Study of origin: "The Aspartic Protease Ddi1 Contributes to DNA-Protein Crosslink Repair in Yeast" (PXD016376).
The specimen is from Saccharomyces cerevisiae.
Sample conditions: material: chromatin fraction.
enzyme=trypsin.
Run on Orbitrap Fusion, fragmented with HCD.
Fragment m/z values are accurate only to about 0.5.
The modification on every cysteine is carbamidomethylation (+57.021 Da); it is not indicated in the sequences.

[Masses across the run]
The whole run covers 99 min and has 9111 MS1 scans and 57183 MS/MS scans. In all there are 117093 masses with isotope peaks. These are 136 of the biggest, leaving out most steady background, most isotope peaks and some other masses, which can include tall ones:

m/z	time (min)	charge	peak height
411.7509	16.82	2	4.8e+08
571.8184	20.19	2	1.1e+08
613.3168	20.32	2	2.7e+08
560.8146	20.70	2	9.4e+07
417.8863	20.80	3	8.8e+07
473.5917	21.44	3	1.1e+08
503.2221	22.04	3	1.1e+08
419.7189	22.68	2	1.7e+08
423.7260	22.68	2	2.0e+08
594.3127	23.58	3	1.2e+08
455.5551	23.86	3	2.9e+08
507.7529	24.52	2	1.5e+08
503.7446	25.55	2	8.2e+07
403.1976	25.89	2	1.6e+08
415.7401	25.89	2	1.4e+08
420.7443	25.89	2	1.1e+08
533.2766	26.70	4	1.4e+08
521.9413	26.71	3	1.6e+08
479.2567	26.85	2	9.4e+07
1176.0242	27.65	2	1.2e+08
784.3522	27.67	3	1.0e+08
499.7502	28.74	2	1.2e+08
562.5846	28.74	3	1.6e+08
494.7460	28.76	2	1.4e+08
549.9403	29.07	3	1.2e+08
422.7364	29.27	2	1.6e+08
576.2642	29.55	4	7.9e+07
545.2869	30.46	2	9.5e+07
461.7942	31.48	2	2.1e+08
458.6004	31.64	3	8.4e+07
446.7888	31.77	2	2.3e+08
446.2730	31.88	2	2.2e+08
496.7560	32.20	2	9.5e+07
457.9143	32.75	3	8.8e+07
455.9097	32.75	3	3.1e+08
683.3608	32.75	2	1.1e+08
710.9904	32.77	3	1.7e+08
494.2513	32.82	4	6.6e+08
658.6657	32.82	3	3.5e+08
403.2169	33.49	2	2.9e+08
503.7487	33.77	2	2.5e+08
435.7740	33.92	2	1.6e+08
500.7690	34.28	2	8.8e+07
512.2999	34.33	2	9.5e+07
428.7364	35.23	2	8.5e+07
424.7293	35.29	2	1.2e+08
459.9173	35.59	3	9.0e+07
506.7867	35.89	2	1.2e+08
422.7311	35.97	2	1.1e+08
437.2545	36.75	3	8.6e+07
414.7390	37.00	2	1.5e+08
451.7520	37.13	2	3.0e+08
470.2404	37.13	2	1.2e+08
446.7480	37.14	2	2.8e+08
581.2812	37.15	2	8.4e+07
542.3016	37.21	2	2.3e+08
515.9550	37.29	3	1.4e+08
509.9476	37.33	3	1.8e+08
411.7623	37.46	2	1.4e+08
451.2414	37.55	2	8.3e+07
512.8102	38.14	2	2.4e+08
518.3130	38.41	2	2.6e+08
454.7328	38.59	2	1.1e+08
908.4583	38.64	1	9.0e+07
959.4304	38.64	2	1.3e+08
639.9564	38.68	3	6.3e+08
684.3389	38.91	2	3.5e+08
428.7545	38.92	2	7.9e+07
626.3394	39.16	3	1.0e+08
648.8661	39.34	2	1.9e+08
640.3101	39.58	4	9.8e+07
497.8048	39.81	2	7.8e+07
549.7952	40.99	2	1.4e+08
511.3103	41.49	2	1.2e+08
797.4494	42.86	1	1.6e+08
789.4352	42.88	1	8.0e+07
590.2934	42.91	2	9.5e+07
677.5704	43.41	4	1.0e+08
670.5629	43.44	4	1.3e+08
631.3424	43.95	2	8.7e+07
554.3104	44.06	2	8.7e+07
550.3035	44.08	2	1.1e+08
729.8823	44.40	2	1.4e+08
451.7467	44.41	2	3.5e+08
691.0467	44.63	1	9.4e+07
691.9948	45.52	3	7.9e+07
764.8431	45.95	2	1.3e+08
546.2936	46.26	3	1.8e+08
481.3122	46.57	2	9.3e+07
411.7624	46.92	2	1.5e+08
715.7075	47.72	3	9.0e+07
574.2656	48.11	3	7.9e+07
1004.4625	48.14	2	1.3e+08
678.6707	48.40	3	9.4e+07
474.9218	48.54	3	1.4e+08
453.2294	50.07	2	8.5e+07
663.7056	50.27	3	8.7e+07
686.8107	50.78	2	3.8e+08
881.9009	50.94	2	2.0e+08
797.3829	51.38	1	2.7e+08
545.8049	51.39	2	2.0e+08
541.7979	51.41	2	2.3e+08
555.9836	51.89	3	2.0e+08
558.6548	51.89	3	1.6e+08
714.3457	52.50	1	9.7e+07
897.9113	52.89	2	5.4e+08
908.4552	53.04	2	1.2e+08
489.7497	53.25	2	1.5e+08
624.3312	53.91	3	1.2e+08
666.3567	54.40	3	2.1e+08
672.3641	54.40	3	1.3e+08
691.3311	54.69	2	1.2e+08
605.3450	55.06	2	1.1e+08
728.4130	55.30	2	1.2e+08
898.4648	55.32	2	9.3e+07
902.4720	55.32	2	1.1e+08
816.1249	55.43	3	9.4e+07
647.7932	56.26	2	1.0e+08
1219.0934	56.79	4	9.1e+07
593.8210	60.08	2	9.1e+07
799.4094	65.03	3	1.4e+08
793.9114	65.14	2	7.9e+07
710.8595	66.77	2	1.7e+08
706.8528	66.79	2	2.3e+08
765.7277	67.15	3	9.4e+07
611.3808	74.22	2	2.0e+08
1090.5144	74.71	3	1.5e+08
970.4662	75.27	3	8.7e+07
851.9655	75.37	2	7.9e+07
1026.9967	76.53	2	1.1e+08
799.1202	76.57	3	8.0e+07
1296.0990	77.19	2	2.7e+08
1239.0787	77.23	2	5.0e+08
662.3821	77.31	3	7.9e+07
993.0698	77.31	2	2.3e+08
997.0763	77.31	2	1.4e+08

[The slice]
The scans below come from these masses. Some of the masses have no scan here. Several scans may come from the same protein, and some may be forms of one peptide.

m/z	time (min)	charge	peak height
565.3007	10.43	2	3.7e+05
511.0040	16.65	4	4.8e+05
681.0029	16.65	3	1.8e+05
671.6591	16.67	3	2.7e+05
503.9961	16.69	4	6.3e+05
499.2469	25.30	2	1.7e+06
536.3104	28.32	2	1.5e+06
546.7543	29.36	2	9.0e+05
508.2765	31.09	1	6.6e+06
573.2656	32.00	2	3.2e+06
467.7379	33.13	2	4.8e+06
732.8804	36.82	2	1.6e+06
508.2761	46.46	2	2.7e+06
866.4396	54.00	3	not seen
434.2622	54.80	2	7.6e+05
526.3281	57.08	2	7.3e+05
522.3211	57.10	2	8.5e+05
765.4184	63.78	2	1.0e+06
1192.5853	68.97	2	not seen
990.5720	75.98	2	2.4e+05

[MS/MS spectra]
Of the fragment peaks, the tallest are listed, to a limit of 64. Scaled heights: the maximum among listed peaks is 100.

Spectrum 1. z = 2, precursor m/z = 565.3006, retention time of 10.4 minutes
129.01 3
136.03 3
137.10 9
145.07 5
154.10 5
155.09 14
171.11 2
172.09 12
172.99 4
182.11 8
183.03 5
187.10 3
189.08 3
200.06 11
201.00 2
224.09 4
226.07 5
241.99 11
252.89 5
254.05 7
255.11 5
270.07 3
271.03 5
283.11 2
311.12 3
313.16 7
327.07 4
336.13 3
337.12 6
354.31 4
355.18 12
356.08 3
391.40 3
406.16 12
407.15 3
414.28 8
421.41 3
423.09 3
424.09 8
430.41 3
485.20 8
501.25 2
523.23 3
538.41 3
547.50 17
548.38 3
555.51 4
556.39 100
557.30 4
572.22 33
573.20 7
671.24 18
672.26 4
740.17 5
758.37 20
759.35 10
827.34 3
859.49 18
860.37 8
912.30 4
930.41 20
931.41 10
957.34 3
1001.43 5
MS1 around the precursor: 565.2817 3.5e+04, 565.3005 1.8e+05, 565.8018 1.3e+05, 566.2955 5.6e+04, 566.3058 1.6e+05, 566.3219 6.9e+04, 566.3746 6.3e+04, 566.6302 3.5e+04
Matched peaks: 155.09 y1 +K(+8.01) | 241.99 y2 +S | 313.16 y3 +A | 414.28 y4 +T | 485.20 y5 +A | 572.22 y6 +S | 671.24 y7 +V | 336.13 y7^2 | 758.37 y8 +S | 859.49 y9 +T | 930.41 y10 +A | 1001.43 y11 +A | 501.25 y11^2 | 200.06 b2 +QA | 271.03 b3 +A | 137.10 y1-H2O | 224.09 y2-H2O | 182.11 b2-H2O | 254.05 b3-NH3 | 355.18 b4-NH3 | 957.34 b11-H2O | 172.09 a2 | 556.39 p-H2O^2 | 356.08 b4-NH3 iso1 | 573.20 y6 iso1 | 672.26 y7 iso1 | 759.35 y8 iso1 | 860.37 y9 iso1 | 931.41 y10 iso1
Best match: QAATSVSATASK(+8.01) - very strong, 99%
From: Histone H1 (HHO1, P53551)

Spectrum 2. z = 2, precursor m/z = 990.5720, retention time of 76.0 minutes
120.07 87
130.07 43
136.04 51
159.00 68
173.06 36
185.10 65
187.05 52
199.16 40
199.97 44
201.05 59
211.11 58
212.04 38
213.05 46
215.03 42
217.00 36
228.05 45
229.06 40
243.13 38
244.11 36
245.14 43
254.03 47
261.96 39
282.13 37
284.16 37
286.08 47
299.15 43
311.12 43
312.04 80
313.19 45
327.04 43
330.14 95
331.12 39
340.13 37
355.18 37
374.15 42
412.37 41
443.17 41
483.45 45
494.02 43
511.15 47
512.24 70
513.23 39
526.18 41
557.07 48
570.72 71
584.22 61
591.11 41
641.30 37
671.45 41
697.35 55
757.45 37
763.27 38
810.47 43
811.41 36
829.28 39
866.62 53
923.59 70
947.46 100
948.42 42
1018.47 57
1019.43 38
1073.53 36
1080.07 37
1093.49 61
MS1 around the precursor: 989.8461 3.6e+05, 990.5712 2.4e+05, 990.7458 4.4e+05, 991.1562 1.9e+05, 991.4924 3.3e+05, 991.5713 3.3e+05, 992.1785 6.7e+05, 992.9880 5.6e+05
Matched peaks: 254.03 y2 +VK(+8.01) | 355.18 y3 +T | 584.22 y5 +TQ | 697.35 y6 +L | 810.47 y7 +L | 923.59 y8 +L | 1093.49 y10 +GL | 330.14 b3 +VET | 443.17 b4 +I | 312.04 b3-H2O | 512.24 b5-H2O | 201.05 a2
Best match: VETISLEDGLLLLTQTVK(+8.01) - very strong, 99%
From: AP-2 complex subunit alpha (APL3, P38065)

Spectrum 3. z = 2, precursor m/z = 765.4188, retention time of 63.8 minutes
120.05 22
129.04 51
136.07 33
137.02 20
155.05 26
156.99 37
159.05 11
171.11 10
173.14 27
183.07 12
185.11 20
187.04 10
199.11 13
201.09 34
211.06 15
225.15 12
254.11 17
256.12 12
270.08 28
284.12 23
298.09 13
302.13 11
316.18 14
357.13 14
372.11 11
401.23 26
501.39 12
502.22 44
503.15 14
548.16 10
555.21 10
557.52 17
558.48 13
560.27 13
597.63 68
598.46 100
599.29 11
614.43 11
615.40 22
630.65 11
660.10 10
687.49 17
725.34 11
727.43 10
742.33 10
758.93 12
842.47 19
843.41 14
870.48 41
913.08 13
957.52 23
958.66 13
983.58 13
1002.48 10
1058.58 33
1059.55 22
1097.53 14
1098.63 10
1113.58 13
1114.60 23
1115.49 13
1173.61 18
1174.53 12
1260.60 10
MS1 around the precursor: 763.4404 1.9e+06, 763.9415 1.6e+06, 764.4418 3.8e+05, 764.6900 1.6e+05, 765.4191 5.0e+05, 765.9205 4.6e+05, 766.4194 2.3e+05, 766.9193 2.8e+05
Matched peaks: 155.05 y1 +K(+8.01) | 254.11 y2 +V | 401.23 y3 +F | 502.22 y4 +T | 615.40 y5 +L | 842.47 y7 +NL | 957.52 y8 +D | 1058.58 y9 +T | 1173.61 y10 +D | 1260.60 y11 +S | 687.49 y12^2 +I | 156.99 b2 +GV | 270.08 b3 +I | 357.13 b4 +S | 555.21 b6-H2O | 129.04 a2 | 120.05 imm F | 503.15 y4 iso1 | 958.66 y8 iso1 | 1059.55 y9 iso1 | 1174.53 y10 iso1
Best match: GVISDTDNLLTFVK(+8.01) - very strong, 99%
From: General negative regulator of transcription subunit 1 (CDC39, P25655)

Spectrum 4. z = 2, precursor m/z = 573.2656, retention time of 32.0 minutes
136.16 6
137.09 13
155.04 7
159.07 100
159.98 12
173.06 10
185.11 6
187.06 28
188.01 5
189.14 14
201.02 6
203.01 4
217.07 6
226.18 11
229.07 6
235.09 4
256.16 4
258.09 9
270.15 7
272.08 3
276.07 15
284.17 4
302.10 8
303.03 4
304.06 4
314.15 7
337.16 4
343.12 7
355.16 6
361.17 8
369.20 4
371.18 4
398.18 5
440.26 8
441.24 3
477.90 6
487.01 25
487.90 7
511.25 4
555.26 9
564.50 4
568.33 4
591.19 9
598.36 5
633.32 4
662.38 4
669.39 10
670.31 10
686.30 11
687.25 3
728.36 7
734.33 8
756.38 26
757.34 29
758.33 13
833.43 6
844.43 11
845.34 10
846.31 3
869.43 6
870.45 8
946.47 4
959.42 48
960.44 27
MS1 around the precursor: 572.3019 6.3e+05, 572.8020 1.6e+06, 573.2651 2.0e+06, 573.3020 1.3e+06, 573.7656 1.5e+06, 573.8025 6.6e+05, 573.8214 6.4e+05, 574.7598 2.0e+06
Matched peaks: 155.04 y1 +K(+8.01) | 270.15 y2 +D | 369.20 y3 +V | 440.26 y4 +A | 555.26 y5 +D | 686.30 y6 +M | 757.34 y7 +A | 844.43 y8 +S | 959.42 y9 +D | 187.06 b2 +SV | 302.10 b3 +D | 591.19 b6 +SAM | 137.09 y1-H2O | 284.17 b3-H2O | 371.18 b4-H2O | 159.07 a2 | 361.17 a4 | 441.24 y4 iso1 | 687.25 y6 iso1 | 758.33 y7 iso1 | 960.44 y9 iso1
Best match: SVDSAMDAVDK(+8.01) - very strong, 99%
From: Elongation factor 1-gamma 1 (CAM1, P29547)

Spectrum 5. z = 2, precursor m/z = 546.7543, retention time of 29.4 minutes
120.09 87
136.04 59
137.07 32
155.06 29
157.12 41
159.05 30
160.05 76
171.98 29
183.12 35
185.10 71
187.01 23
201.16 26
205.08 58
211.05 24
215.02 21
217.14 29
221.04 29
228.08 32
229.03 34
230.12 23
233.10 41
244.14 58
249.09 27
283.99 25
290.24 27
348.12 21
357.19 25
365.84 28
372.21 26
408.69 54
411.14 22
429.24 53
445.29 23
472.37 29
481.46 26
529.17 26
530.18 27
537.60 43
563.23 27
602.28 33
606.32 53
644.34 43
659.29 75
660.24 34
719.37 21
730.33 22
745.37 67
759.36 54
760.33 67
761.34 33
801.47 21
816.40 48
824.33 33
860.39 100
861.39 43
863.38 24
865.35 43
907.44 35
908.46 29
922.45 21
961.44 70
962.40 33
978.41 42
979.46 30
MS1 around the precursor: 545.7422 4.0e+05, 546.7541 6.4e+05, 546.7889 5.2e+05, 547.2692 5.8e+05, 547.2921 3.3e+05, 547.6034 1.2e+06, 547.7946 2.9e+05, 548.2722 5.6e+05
Matched peaks: 185.10 y1 +R(+10.01) | 429.24 y3 +PF | 530.18 y4 +T | 644.34 y5 +N | 745.37 y6 +T | 860.39 y7 +D | 961.44 y8 +T | 481.46 y8^2 | 233.10 b2 +MT | 348.12 b3 +D | 563.23 b5 +TN | 411.14 y3-H2O | 472.37 y8-H2O^2 | 215.02 b2-H2O | 205.08 a2 | 537.60 p-H2O^2 | 120.09 imm F | 861.39 y7 iso1 | 962.40 y8 iso1
Best match: MTDTNTPFR(+10.01) - very strong, 99%
From: General negative regulator of transcription subunit 1 (CDC39, P25655)

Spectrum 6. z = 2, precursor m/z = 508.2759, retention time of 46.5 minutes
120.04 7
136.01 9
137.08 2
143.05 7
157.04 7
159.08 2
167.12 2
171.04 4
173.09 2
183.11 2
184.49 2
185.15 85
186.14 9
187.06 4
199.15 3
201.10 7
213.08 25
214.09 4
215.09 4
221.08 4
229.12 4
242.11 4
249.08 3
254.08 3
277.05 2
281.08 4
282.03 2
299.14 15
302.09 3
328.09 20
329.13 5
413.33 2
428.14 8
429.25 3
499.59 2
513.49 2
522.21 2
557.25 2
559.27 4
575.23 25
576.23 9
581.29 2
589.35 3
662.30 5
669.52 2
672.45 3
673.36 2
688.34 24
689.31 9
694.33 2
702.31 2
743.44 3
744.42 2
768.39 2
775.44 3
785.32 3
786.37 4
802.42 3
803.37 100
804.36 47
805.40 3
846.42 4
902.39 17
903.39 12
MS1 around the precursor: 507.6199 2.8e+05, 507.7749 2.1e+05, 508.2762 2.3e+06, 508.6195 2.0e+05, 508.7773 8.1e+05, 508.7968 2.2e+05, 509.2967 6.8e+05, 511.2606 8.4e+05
Matched peaks: 299.14 y2 +NR(+10.01) | 428.14 y3 +E | 575.23 y4 +F | 688.34 y5 +I | 803.37 y6 +D | 902.39 y7 +V | 213.08 b2 +IV | 328.09 b3 +D | 167.12 y1-H2O | 281.08 y2-H2O | 557.25 y4-H2O | 785.32 y6-H2O | 786.37 y6-NH3 | 185.15 a2 or y1 | 120.04 imm F | 429.25 y3 iso1 | 576.23 y4 iso1 | 689.31 y5 iso1 | 804.36 y6 iso1 | 903.39 y7 iso1
Best match: IVDIFENR(+10.01) - very strong, 99%
From: Elongation factor 1-gamma 1 (CAM1, P29547)

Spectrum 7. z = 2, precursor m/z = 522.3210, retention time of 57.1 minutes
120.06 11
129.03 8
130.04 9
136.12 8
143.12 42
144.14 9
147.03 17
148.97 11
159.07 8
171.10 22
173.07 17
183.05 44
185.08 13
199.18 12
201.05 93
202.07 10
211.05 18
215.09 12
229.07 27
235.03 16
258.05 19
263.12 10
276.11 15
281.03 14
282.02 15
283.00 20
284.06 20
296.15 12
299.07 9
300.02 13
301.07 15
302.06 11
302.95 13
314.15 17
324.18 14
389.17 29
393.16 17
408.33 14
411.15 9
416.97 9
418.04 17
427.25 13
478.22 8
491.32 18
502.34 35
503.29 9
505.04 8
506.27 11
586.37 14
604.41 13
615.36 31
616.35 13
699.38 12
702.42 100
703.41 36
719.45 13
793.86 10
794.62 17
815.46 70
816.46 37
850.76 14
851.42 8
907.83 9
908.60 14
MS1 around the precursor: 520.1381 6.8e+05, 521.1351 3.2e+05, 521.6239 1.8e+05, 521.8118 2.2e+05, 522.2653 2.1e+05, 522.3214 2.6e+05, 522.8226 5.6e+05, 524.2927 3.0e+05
Matched peaks: 147.03 y1 +K | 276.11 y2 +E | 389.17 y3 +L | 502.34 y4 +L | 615.36 y5 +L | 702.42 y6 +S | 815.46 y7 +L | 408.33 y7^2 | 229.07 b2 +EV | 129.03 y1-H2O | 130.04 y1-NH3 | 211.05 b2-H2O | 324.18 b3-H2O | 411.15 b4-H2O | 201.05 a2 | 314.15 a3 | 503.29 y4 iso1 | 616.35 y5 iso1 | 703.41 y6 iso1 | 816.46 y7 iso1
Best match: EVLSLLLEK - very strong, 99%
From: General negative regulator of transcription subunit 1 (CDC39, P25655)

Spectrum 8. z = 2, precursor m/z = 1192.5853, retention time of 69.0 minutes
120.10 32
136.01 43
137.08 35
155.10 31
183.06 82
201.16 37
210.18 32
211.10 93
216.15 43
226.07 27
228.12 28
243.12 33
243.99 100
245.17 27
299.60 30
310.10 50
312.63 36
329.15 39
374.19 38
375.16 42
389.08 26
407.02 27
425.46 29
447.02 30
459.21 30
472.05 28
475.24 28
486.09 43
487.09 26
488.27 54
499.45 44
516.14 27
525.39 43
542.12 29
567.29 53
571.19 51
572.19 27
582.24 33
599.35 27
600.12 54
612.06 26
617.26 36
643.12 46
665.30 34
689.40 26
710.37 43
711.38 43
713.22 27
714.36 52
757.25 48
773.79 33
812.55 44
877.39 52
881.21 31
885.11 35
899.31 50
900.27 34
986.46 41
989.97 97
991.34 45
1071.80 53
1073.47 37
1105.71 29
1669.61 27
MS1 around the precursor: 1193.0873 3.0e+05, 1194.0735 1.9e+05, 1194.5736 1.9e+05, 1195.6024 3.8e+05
Matched peaks: 155.10 y1 +K(+8.01) | 567.29 y5 | 714.36 y6 +F | 877.39 y7 +Y | 1105.71 y9 +DL | 243.99 b2 +EN | 407.02 b3 +Y | 617.26 b5 +PI | 226.07 b2-H2O | 389.08 b3-H2O | 486.09 b4-H2O | 599.35 b5-H2O | 216.15 a2 | 120.10 imm F | 136.01 imm Y
Best match: ENYPIVGSASNFDLYFNNAIK(+8.01) - strong, 90%
From: Histone H1 (HHO1, P53551)

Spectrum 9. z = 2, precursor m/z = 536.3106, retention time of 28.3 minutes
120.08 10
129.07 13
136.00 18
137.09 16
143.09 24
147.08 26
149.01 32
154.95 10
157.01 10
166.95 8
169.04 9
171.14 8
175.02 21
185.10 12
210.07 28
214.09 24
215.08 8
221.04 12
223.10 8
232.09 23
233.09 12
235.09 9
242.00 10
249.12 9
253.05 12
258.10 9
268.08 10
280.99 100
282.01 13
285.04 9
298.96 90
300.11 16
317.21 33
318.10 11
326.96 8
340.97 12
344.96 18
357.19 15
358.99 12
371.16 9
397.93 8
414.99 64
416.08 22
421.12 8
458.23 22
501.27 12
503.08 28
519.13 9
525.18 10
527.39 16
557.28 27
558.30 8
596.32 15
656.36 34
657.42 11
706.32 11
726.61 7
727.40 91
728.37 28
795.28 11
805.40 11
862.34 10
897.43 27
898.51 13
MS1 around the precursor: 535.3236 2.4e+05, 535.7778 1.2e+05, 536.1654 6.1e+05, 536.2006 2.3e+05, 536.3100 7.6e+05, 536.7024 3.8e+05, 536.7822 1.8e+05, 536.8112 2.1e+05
Matched peaks: 154.95 y1 +K(+8.01) | 357.19 y3 +TT | 458.23 y4 +T | 557.28 y5 +V | 656.36 y6 +V | 727.40 y7 +A | 897.43 y9 +GI | 175.02 b2 +SS | 232.09 b3 +G | 157.01 b2-H2O | 214.09 b3-H2O | 596.32 b7-H2O | 147.08 a2 | 317.21 a4 | 527.39 p-H2O^2 | 558.30 y5 iso1 | 657.42 y6 iso1 | 728.37 y7 iso1 | 898.51 y9 iso1
Best match: SSGIAVVTTTK(+8.01) - very strong, 99%
From: General negative regulator of transcription subunit 1 (CDC39, P25655)

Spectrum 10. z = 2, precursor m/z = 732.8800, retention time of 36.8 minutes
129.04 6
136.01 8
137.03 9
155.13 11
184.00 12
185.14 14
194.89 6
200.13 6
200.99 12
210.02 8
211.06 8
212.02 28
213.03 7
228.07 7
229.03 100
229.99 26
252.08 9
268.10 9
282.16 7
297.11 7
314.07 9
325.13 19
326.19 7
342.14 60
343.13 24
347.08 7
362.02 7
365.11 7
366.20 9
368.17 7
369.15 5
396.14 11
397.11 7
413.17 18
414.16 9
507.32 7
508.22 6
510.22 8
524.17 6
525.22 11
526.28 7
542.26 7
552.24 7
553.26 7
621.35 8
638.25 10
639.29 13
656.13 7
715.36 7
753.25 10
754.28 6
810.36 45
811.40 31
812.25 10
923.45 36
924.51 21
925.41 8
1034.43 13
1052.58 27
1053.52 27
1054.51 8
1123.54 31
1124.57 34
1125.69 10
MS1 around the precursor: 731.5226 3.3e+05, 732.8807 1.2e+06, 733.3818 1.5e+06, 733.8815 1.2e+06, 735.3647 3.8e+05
Matched peaks: 155.13 y1 +K(+8.01) | 268.10 y2 +I | 510.22 y4 +NQ | 753.25 y6 +DQ | 810.36 y7 +G | 923.45 y8 +L | 1052.58 y9 +E | 1123.54 y10 +A | 229.03 b2 +NN | 342.14 b3 +L | 413.17 b4 +A | 542.26 b5 +E | 137.03 y1-H2O | 621.35 y5-NH3 | 368.17 y6-H2O^2 | 1034.43 y9-H2O | 212.02 b2-NH3 | 325.13 b3-NH3 | 524.17 b5-H2O | 525.22 b5-NH3 | 200.99 a2 | 314.07 a3 | 396.14 b4-NH3 or y3 | 638.25 y5 or b6-NH3 | 924.51 y8 iso1
Best match: NNLAELGDQNQIK(+8.01) - very strong, 99%
From: General negative regulator of transcription subunit 1 (CDC39, P25655)

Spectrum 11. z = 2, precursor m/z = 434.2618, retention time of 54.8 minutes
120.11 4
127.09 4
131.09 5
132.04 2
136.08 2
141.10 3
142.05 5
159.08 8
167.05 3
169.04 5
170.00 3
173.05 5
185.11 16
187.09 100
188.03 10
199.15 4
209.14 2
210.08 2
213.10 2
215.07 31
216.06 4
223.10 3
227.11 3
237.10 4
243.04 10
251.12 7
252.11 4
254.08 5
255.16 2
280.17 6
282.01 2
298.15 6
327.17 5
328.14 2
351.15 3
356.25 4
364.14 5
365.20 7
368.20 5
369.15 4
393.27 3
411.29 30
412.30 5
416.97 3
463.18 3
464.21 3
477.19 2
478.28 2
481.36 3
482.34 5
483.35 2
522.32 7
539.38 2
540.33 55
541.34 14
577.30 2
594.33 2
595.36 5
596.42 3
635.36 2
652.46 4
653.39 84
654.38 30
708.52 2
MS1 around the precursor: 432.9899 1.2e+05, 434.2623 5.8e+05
Matched peaks: 185.11 y1 +R(+10.01) | 298.15 y2 +L | 411.29 y3 +L | 540.33 y4 +E | 653.39 y5 +I | 215.07 b2 +DV | 167.05 y1-H2O | 280.17 y2-H2O | 393.27 y3-H2O | 522.32 y4-H2O | 635.36 y5-H2O | 187.09 a2 | 412.30 y3 iso1 | 541.34 y4 iso1 | 654.38 y5 iso1
Best match: DVIELLR(+10.01) - very strong, 99%
From: General negative regulator of transcription subunit 1 (CDC39, P25655)

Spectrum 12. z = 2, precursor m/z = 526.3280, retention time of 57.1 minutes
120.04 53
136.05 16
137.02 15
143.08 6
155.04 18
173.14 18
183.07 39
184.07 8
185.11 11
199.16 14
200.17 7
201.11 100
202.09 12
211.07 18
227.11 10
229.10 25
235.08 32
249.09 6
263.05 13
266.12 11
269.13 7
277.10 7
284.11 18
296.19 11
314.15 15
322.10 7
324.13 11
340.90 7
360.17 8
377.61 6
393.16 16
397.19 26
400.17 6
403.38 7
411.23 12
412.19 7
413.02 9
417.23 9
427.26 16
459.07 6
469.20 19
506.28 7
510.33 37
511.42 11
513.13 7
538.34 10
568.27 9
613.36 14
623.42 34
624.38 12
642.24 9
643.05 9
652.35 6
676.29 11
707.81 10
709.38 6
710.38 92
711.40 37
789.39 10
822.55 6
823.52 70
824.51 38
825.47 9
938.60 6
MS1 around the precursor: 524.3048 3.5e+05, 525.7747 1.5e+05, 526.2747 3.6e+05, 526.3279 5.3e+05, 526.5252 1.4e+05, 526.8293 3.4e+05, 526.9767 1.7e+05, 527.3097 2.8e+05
Against scan 7, this peptide measures about 8.01 Da heavier. Recurring here: scan 7's b2. Moved by the same mass: that scan's y1 to 155.04, y2 to 284.11, y3 to 397.19, y4 to 510.33, y5 to 623.42.
Matched peaks: 155.04 y1 +K(+8.01) | 284.11 y2 +E | 397.19 y3 +L | 510.33 y4 +L | 623.42 y5 +L | 710.38 y6 +S | 823.52 y7 +L | 229.10 b2 +EV | 266.12 y2-H2O | 403.38 y7-H2O^2 | 211.07 b2-H2O | 324.13 b3-H2O | 411.23 b4-H2O | 201.11 a2 | 314.15 a3 | 511.42 y4 iso1 | 624.38 y5 iso1 | 711.40 y6 iso1 | 824.51 y7 iso1
Best match: EVLSLLLEK(+8.01) - very strong, 99%
From: General negative regulator of transcription subunit 1 (CDC39, P25655)

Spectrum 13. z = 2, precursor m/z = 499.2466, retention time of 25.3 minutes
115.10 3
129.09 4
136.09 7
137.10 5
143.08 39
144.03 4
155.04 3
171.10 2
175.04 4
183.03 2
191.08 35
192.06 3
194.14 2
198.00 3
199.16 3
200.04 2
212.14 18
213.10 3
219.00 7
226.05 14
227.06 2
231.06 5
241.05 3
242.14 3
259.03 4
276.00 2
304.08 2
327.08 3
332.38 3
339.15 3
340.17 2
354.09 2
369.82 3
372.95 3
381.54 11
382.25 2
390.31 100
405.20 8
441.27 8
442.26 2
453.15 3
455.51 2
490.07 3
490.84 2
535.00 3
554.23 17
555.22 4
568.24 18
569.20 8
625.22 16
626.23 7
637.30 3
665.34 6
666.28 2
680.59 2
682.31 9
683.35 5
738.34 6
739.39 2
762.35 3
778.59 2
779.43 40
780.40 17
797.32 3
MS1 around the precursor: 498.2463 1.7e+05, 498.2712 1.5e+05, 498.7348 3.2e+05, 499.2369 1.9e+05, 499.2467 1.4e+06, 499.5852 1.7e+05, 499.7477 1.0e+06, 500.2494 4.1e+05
Matched peaks: 155.04 y1 +K(+8.01) | 212.14 y2 +G | 327.08 y3 +D | 441.27 y4 +N | 554.23 y5 +L | 682.31 y6 +Q | 779.43 y7 +P | 390.31 y7^2 | 219.00 b2 +SM | 194.14 y2-H2O | 665.34 y6-NH3 | 762.35 y7-NH3 | 191.08 a2 | 442.26 y4 iso1 | 555.22 y5 iso1 | 666.28 y6-NH3 iso1 | 683.35 y6 iso1 | 780.40 y7 iso1
Best match: SMPQLNDGK(+8.01) - very strong, 99%
From: Histone H1 (HHO1, P53551)

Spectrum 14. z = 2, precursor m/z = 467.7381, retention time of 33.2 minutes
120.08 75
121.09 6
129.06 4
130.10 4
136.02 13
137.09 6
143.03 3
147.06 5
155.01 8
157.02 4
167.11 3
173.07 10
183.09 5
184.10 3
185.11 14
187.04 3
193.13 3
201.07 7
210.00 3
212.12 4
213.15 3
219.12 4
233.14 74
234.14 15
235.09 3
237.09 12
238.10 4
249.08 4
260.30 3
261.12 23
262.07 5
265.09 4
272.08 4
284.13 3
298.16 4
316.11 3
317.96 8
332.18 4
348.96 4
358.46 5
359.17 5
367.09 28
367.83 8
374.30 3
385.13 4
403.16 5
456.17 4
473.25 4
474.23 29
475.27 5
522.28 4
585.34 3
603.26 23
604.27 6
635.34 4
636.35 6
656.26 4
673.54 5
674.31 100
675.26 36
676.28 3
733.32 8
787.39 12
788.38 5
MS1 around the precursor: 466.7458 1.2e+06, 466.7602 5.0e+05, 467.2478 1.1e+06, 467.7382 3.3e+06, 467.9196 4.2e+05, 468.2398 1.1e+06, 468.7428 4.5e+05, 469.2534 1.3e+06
Matched peaks: 147.06 y1 +K | 332.18 y3 +AN | 403.16 y4 +A | 474.23 y5 +A | 674.31 y7 +LS | 603.26 b6 | 788.38 b8 +AN | 129.06 y1-H2O | 233.14 a2 | 261.12 y2 or b2 | 475.27 y5 iso1 | 604.27 b6 iso1 | 675.26 y7 iso1
Best match: (+42.01)-MSLSAAANK - very strong, 99%
From: Serine/threonine-protein kinase CLA4 (CLA4, P48562)

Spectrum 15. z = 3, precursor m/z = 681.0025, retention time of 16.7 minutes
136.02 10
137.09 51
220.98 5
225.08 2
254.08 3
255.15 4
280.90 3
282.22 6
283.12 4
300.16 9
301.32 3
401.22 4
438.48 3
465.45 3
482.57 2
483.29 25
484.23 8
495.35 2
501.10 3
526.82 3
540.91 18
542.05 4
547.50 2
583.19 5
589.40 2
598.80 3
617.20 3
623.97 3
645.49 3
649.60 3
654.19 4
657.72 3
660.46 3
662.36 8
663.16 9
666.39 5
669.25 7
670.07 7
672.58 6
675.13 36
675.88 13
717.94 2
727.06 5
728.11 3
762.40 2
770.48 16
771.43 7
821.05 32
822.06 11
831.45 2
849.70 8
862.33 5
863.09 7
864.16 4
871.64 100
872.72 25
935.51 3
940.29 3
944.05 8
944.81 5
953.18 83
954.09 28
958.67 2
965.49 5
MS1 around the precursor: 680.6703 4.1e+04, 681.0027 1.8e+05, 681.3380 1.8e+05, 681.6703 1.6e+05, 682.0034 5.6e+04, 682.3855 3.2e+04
Matched peaks: 965.49 y8 | 483.29 y8^2 | 540.91 y9^2 +D | 727.06 y12^2 +EQD | 770.48 y13^2 +S | 821.05 y14^2 +T | 871.64 y15^2 +T | 953.18 y16^2 +Y | 300.16 b2 +K(+8.01)Y | 401.22 b3 +T | 282.22 b2-H2O | 662.36 y11^2 or y5-NH3 | 675.13 p-H2O^3 | 136.02 imm Y
Best match: K(+8.01)YTTSEQDDQSATINR(+10.01)R(+10.01) - very strong, 99%
From: General negative regulator of transcription subunit 1 (CDC39, P25655)

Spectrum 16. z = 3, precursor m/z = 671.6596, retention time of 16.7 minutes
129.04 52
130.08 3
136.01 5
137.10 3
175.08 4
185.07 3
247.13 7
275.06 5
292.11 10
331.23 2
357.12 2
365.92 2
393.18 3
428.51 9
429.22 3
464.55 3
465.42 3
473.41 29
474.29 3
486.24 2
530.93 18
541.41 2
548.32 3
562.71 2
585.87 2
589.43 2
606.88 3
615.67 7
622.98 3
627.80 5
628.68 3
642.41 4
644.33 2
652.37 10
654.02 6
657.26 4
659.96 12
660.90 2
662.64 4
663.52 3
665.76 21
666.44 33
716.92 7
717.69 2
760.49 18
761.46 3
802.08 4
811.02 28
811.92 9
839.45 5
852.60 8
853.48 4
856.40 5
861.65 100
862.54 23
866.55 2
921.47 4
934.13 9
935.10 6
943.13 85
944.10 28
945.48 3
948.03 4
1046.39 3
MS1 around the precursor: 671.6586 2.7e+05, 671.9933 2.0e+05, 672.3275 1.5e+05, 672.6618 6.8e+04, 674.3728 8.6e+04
Matched peaks: 175.08 y1 +R | 331.23 y2 +R | 945.48 y8 | 473.41 y8^2 | 530.93 y9^2 +D | 652.37 y11^2 +QD | 716.92 y12^2 +E | 760.49 y13^2 +S | 811.02 y14^2 +T | 861.65 y15^2 +T | 943.13 y16^2 +Y | 292.11 b2 +KY | 393.18 b3 +T | 852.60 y15-H2O^2 | 934.13 y16-H2O^2 | 665.76 p-H2O^3 | 136.01 imm Y
Best match: KYTTSEQDDQSATINRR - very strong, 99%
From: General negative regulator of transcription subunit 1 (CDC39, P25655)

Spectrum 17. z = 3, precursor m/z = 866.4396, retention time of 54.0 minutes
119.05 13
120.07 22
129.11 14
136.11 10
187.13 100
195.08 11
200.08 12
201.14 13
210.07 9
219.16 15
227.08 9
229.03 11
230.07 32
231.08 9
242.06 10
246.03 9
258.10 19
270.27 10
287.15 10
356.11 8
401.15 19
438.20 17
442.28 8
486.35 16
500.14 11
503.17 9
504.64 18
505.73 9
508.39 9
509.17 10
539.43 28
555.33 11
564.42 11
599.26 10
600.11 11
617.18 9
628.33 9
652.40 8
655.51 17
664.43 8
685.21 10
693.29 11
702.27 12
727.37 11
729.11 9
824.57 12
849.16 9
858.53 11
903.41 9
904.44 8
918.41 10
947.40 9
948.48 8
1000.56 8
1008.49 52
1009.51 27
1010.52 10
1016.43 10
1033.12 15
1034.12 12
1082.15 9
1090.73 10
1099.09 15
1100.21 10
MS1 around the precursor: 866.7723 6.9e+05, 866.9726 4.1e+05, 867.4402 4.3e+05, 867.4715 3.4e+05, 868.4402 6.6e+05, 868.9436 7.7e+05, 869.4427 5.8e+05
Matched peaks: 438.20 y4 | 652.40 y6 +TI | 824.57 y8 +TA | 1008.49 y10 +PS | 555.33 y11^2 +T | 1099.09 y20^2 | 230.07 b2 +TQ | 287.15 b3 +G | 401.15 b4 +N | 903.41 b8 | 1016.43 b9 +I | 129.11 y1-H2O | 599.26 a6 | 136.11 imm Y | 1009.51 y10 iso1
Best match: TQGNPEYLIMNINTPSTATIGPHK - strong, 90%
From: AP-2 complex subunit alpha (APL3, P38065)

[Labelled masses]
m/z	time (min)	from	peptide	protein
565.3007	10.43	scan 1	QAATSVSATASK(+8.01)	HHO1
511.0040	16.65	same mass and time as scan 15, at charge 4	K(+8.01)YTTSEQDDQSATINR(+10.01)R(+10.01)	CDC39
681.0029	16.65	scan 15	K(+8.01)YTTSEQDDQSATINR(+10.01)R(+10.01)	CDC39
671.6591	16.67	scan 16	KYTTSEQDDQSATINRR	CDC39
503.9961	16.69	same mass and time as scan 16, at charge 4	KYTTSEQDDQSATINRR	CDC39
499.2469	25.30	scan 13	SMPQLNDGK(+8.01)	HHO1
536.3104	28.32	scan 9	SSGIAVVTTTK(+8.01)	CDC39
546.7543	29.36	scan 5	MTDTNTPFR(+10.01)	CDC39
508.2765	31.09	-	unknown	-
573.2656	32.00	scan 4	SVDSAMDAVDK(+8.01)	CAM1
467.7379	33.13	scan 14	(+42.01)-MSLSAAANK	CLA4
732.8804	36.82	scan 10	NNLAELGDQNQIK(+8.01)	CDC39
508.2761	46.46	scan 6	IVDIFENR(+10.01)	CAM1
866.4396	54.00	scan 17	TQGNPEYLIMNINTPSTATIGPHK	APL3
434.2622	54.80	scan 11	DVIELLR(+10.01)	CDC39
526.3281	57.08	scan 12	EVLSLLLEK(+8.01)	CDC39
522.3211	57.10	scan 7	EVLSLLLEK	CDC39
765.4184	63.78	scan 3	GVISDTDNLLTFVK(+8.01)	CDC39
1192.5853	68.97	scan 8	ENYPIVGSASNFDLYFNNAIK(+8.01)	HHO1
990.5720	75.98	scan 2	VETISLEDGLLLLTQTVK(+8.01)	APL3

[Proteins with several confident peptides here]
- Scans 1, 8 and 13: 3 peptides of Histone H1 (HHO1, P53551). These scans cover residues 75-95, 135-146 and 187-195 of its 258 residues.
- Scans 2 and 17: 2 peptides of AP-2 complex subunit alpha (APL3, P38065). These scans cover residues 821-844 and 938-955 of its 1025 residues.
- Scans 3, 5, 7, 9, 10, 11, 12, 15 and 16: 7 peptides of General negative regulator of transcription subunit 1 (CDC39, P25655). These scans cover residues 521-529, 617-623, 1111-1121, 1385-1397, 1439-1447, 1604-1617 and 2084-2100 of its 2108 residues.
- Scans 4 and 6: 2 peptides of Elongation factor 1-gamma 1 (CAM1, P29547). These scans cover residues 128-146 of its 415 residues.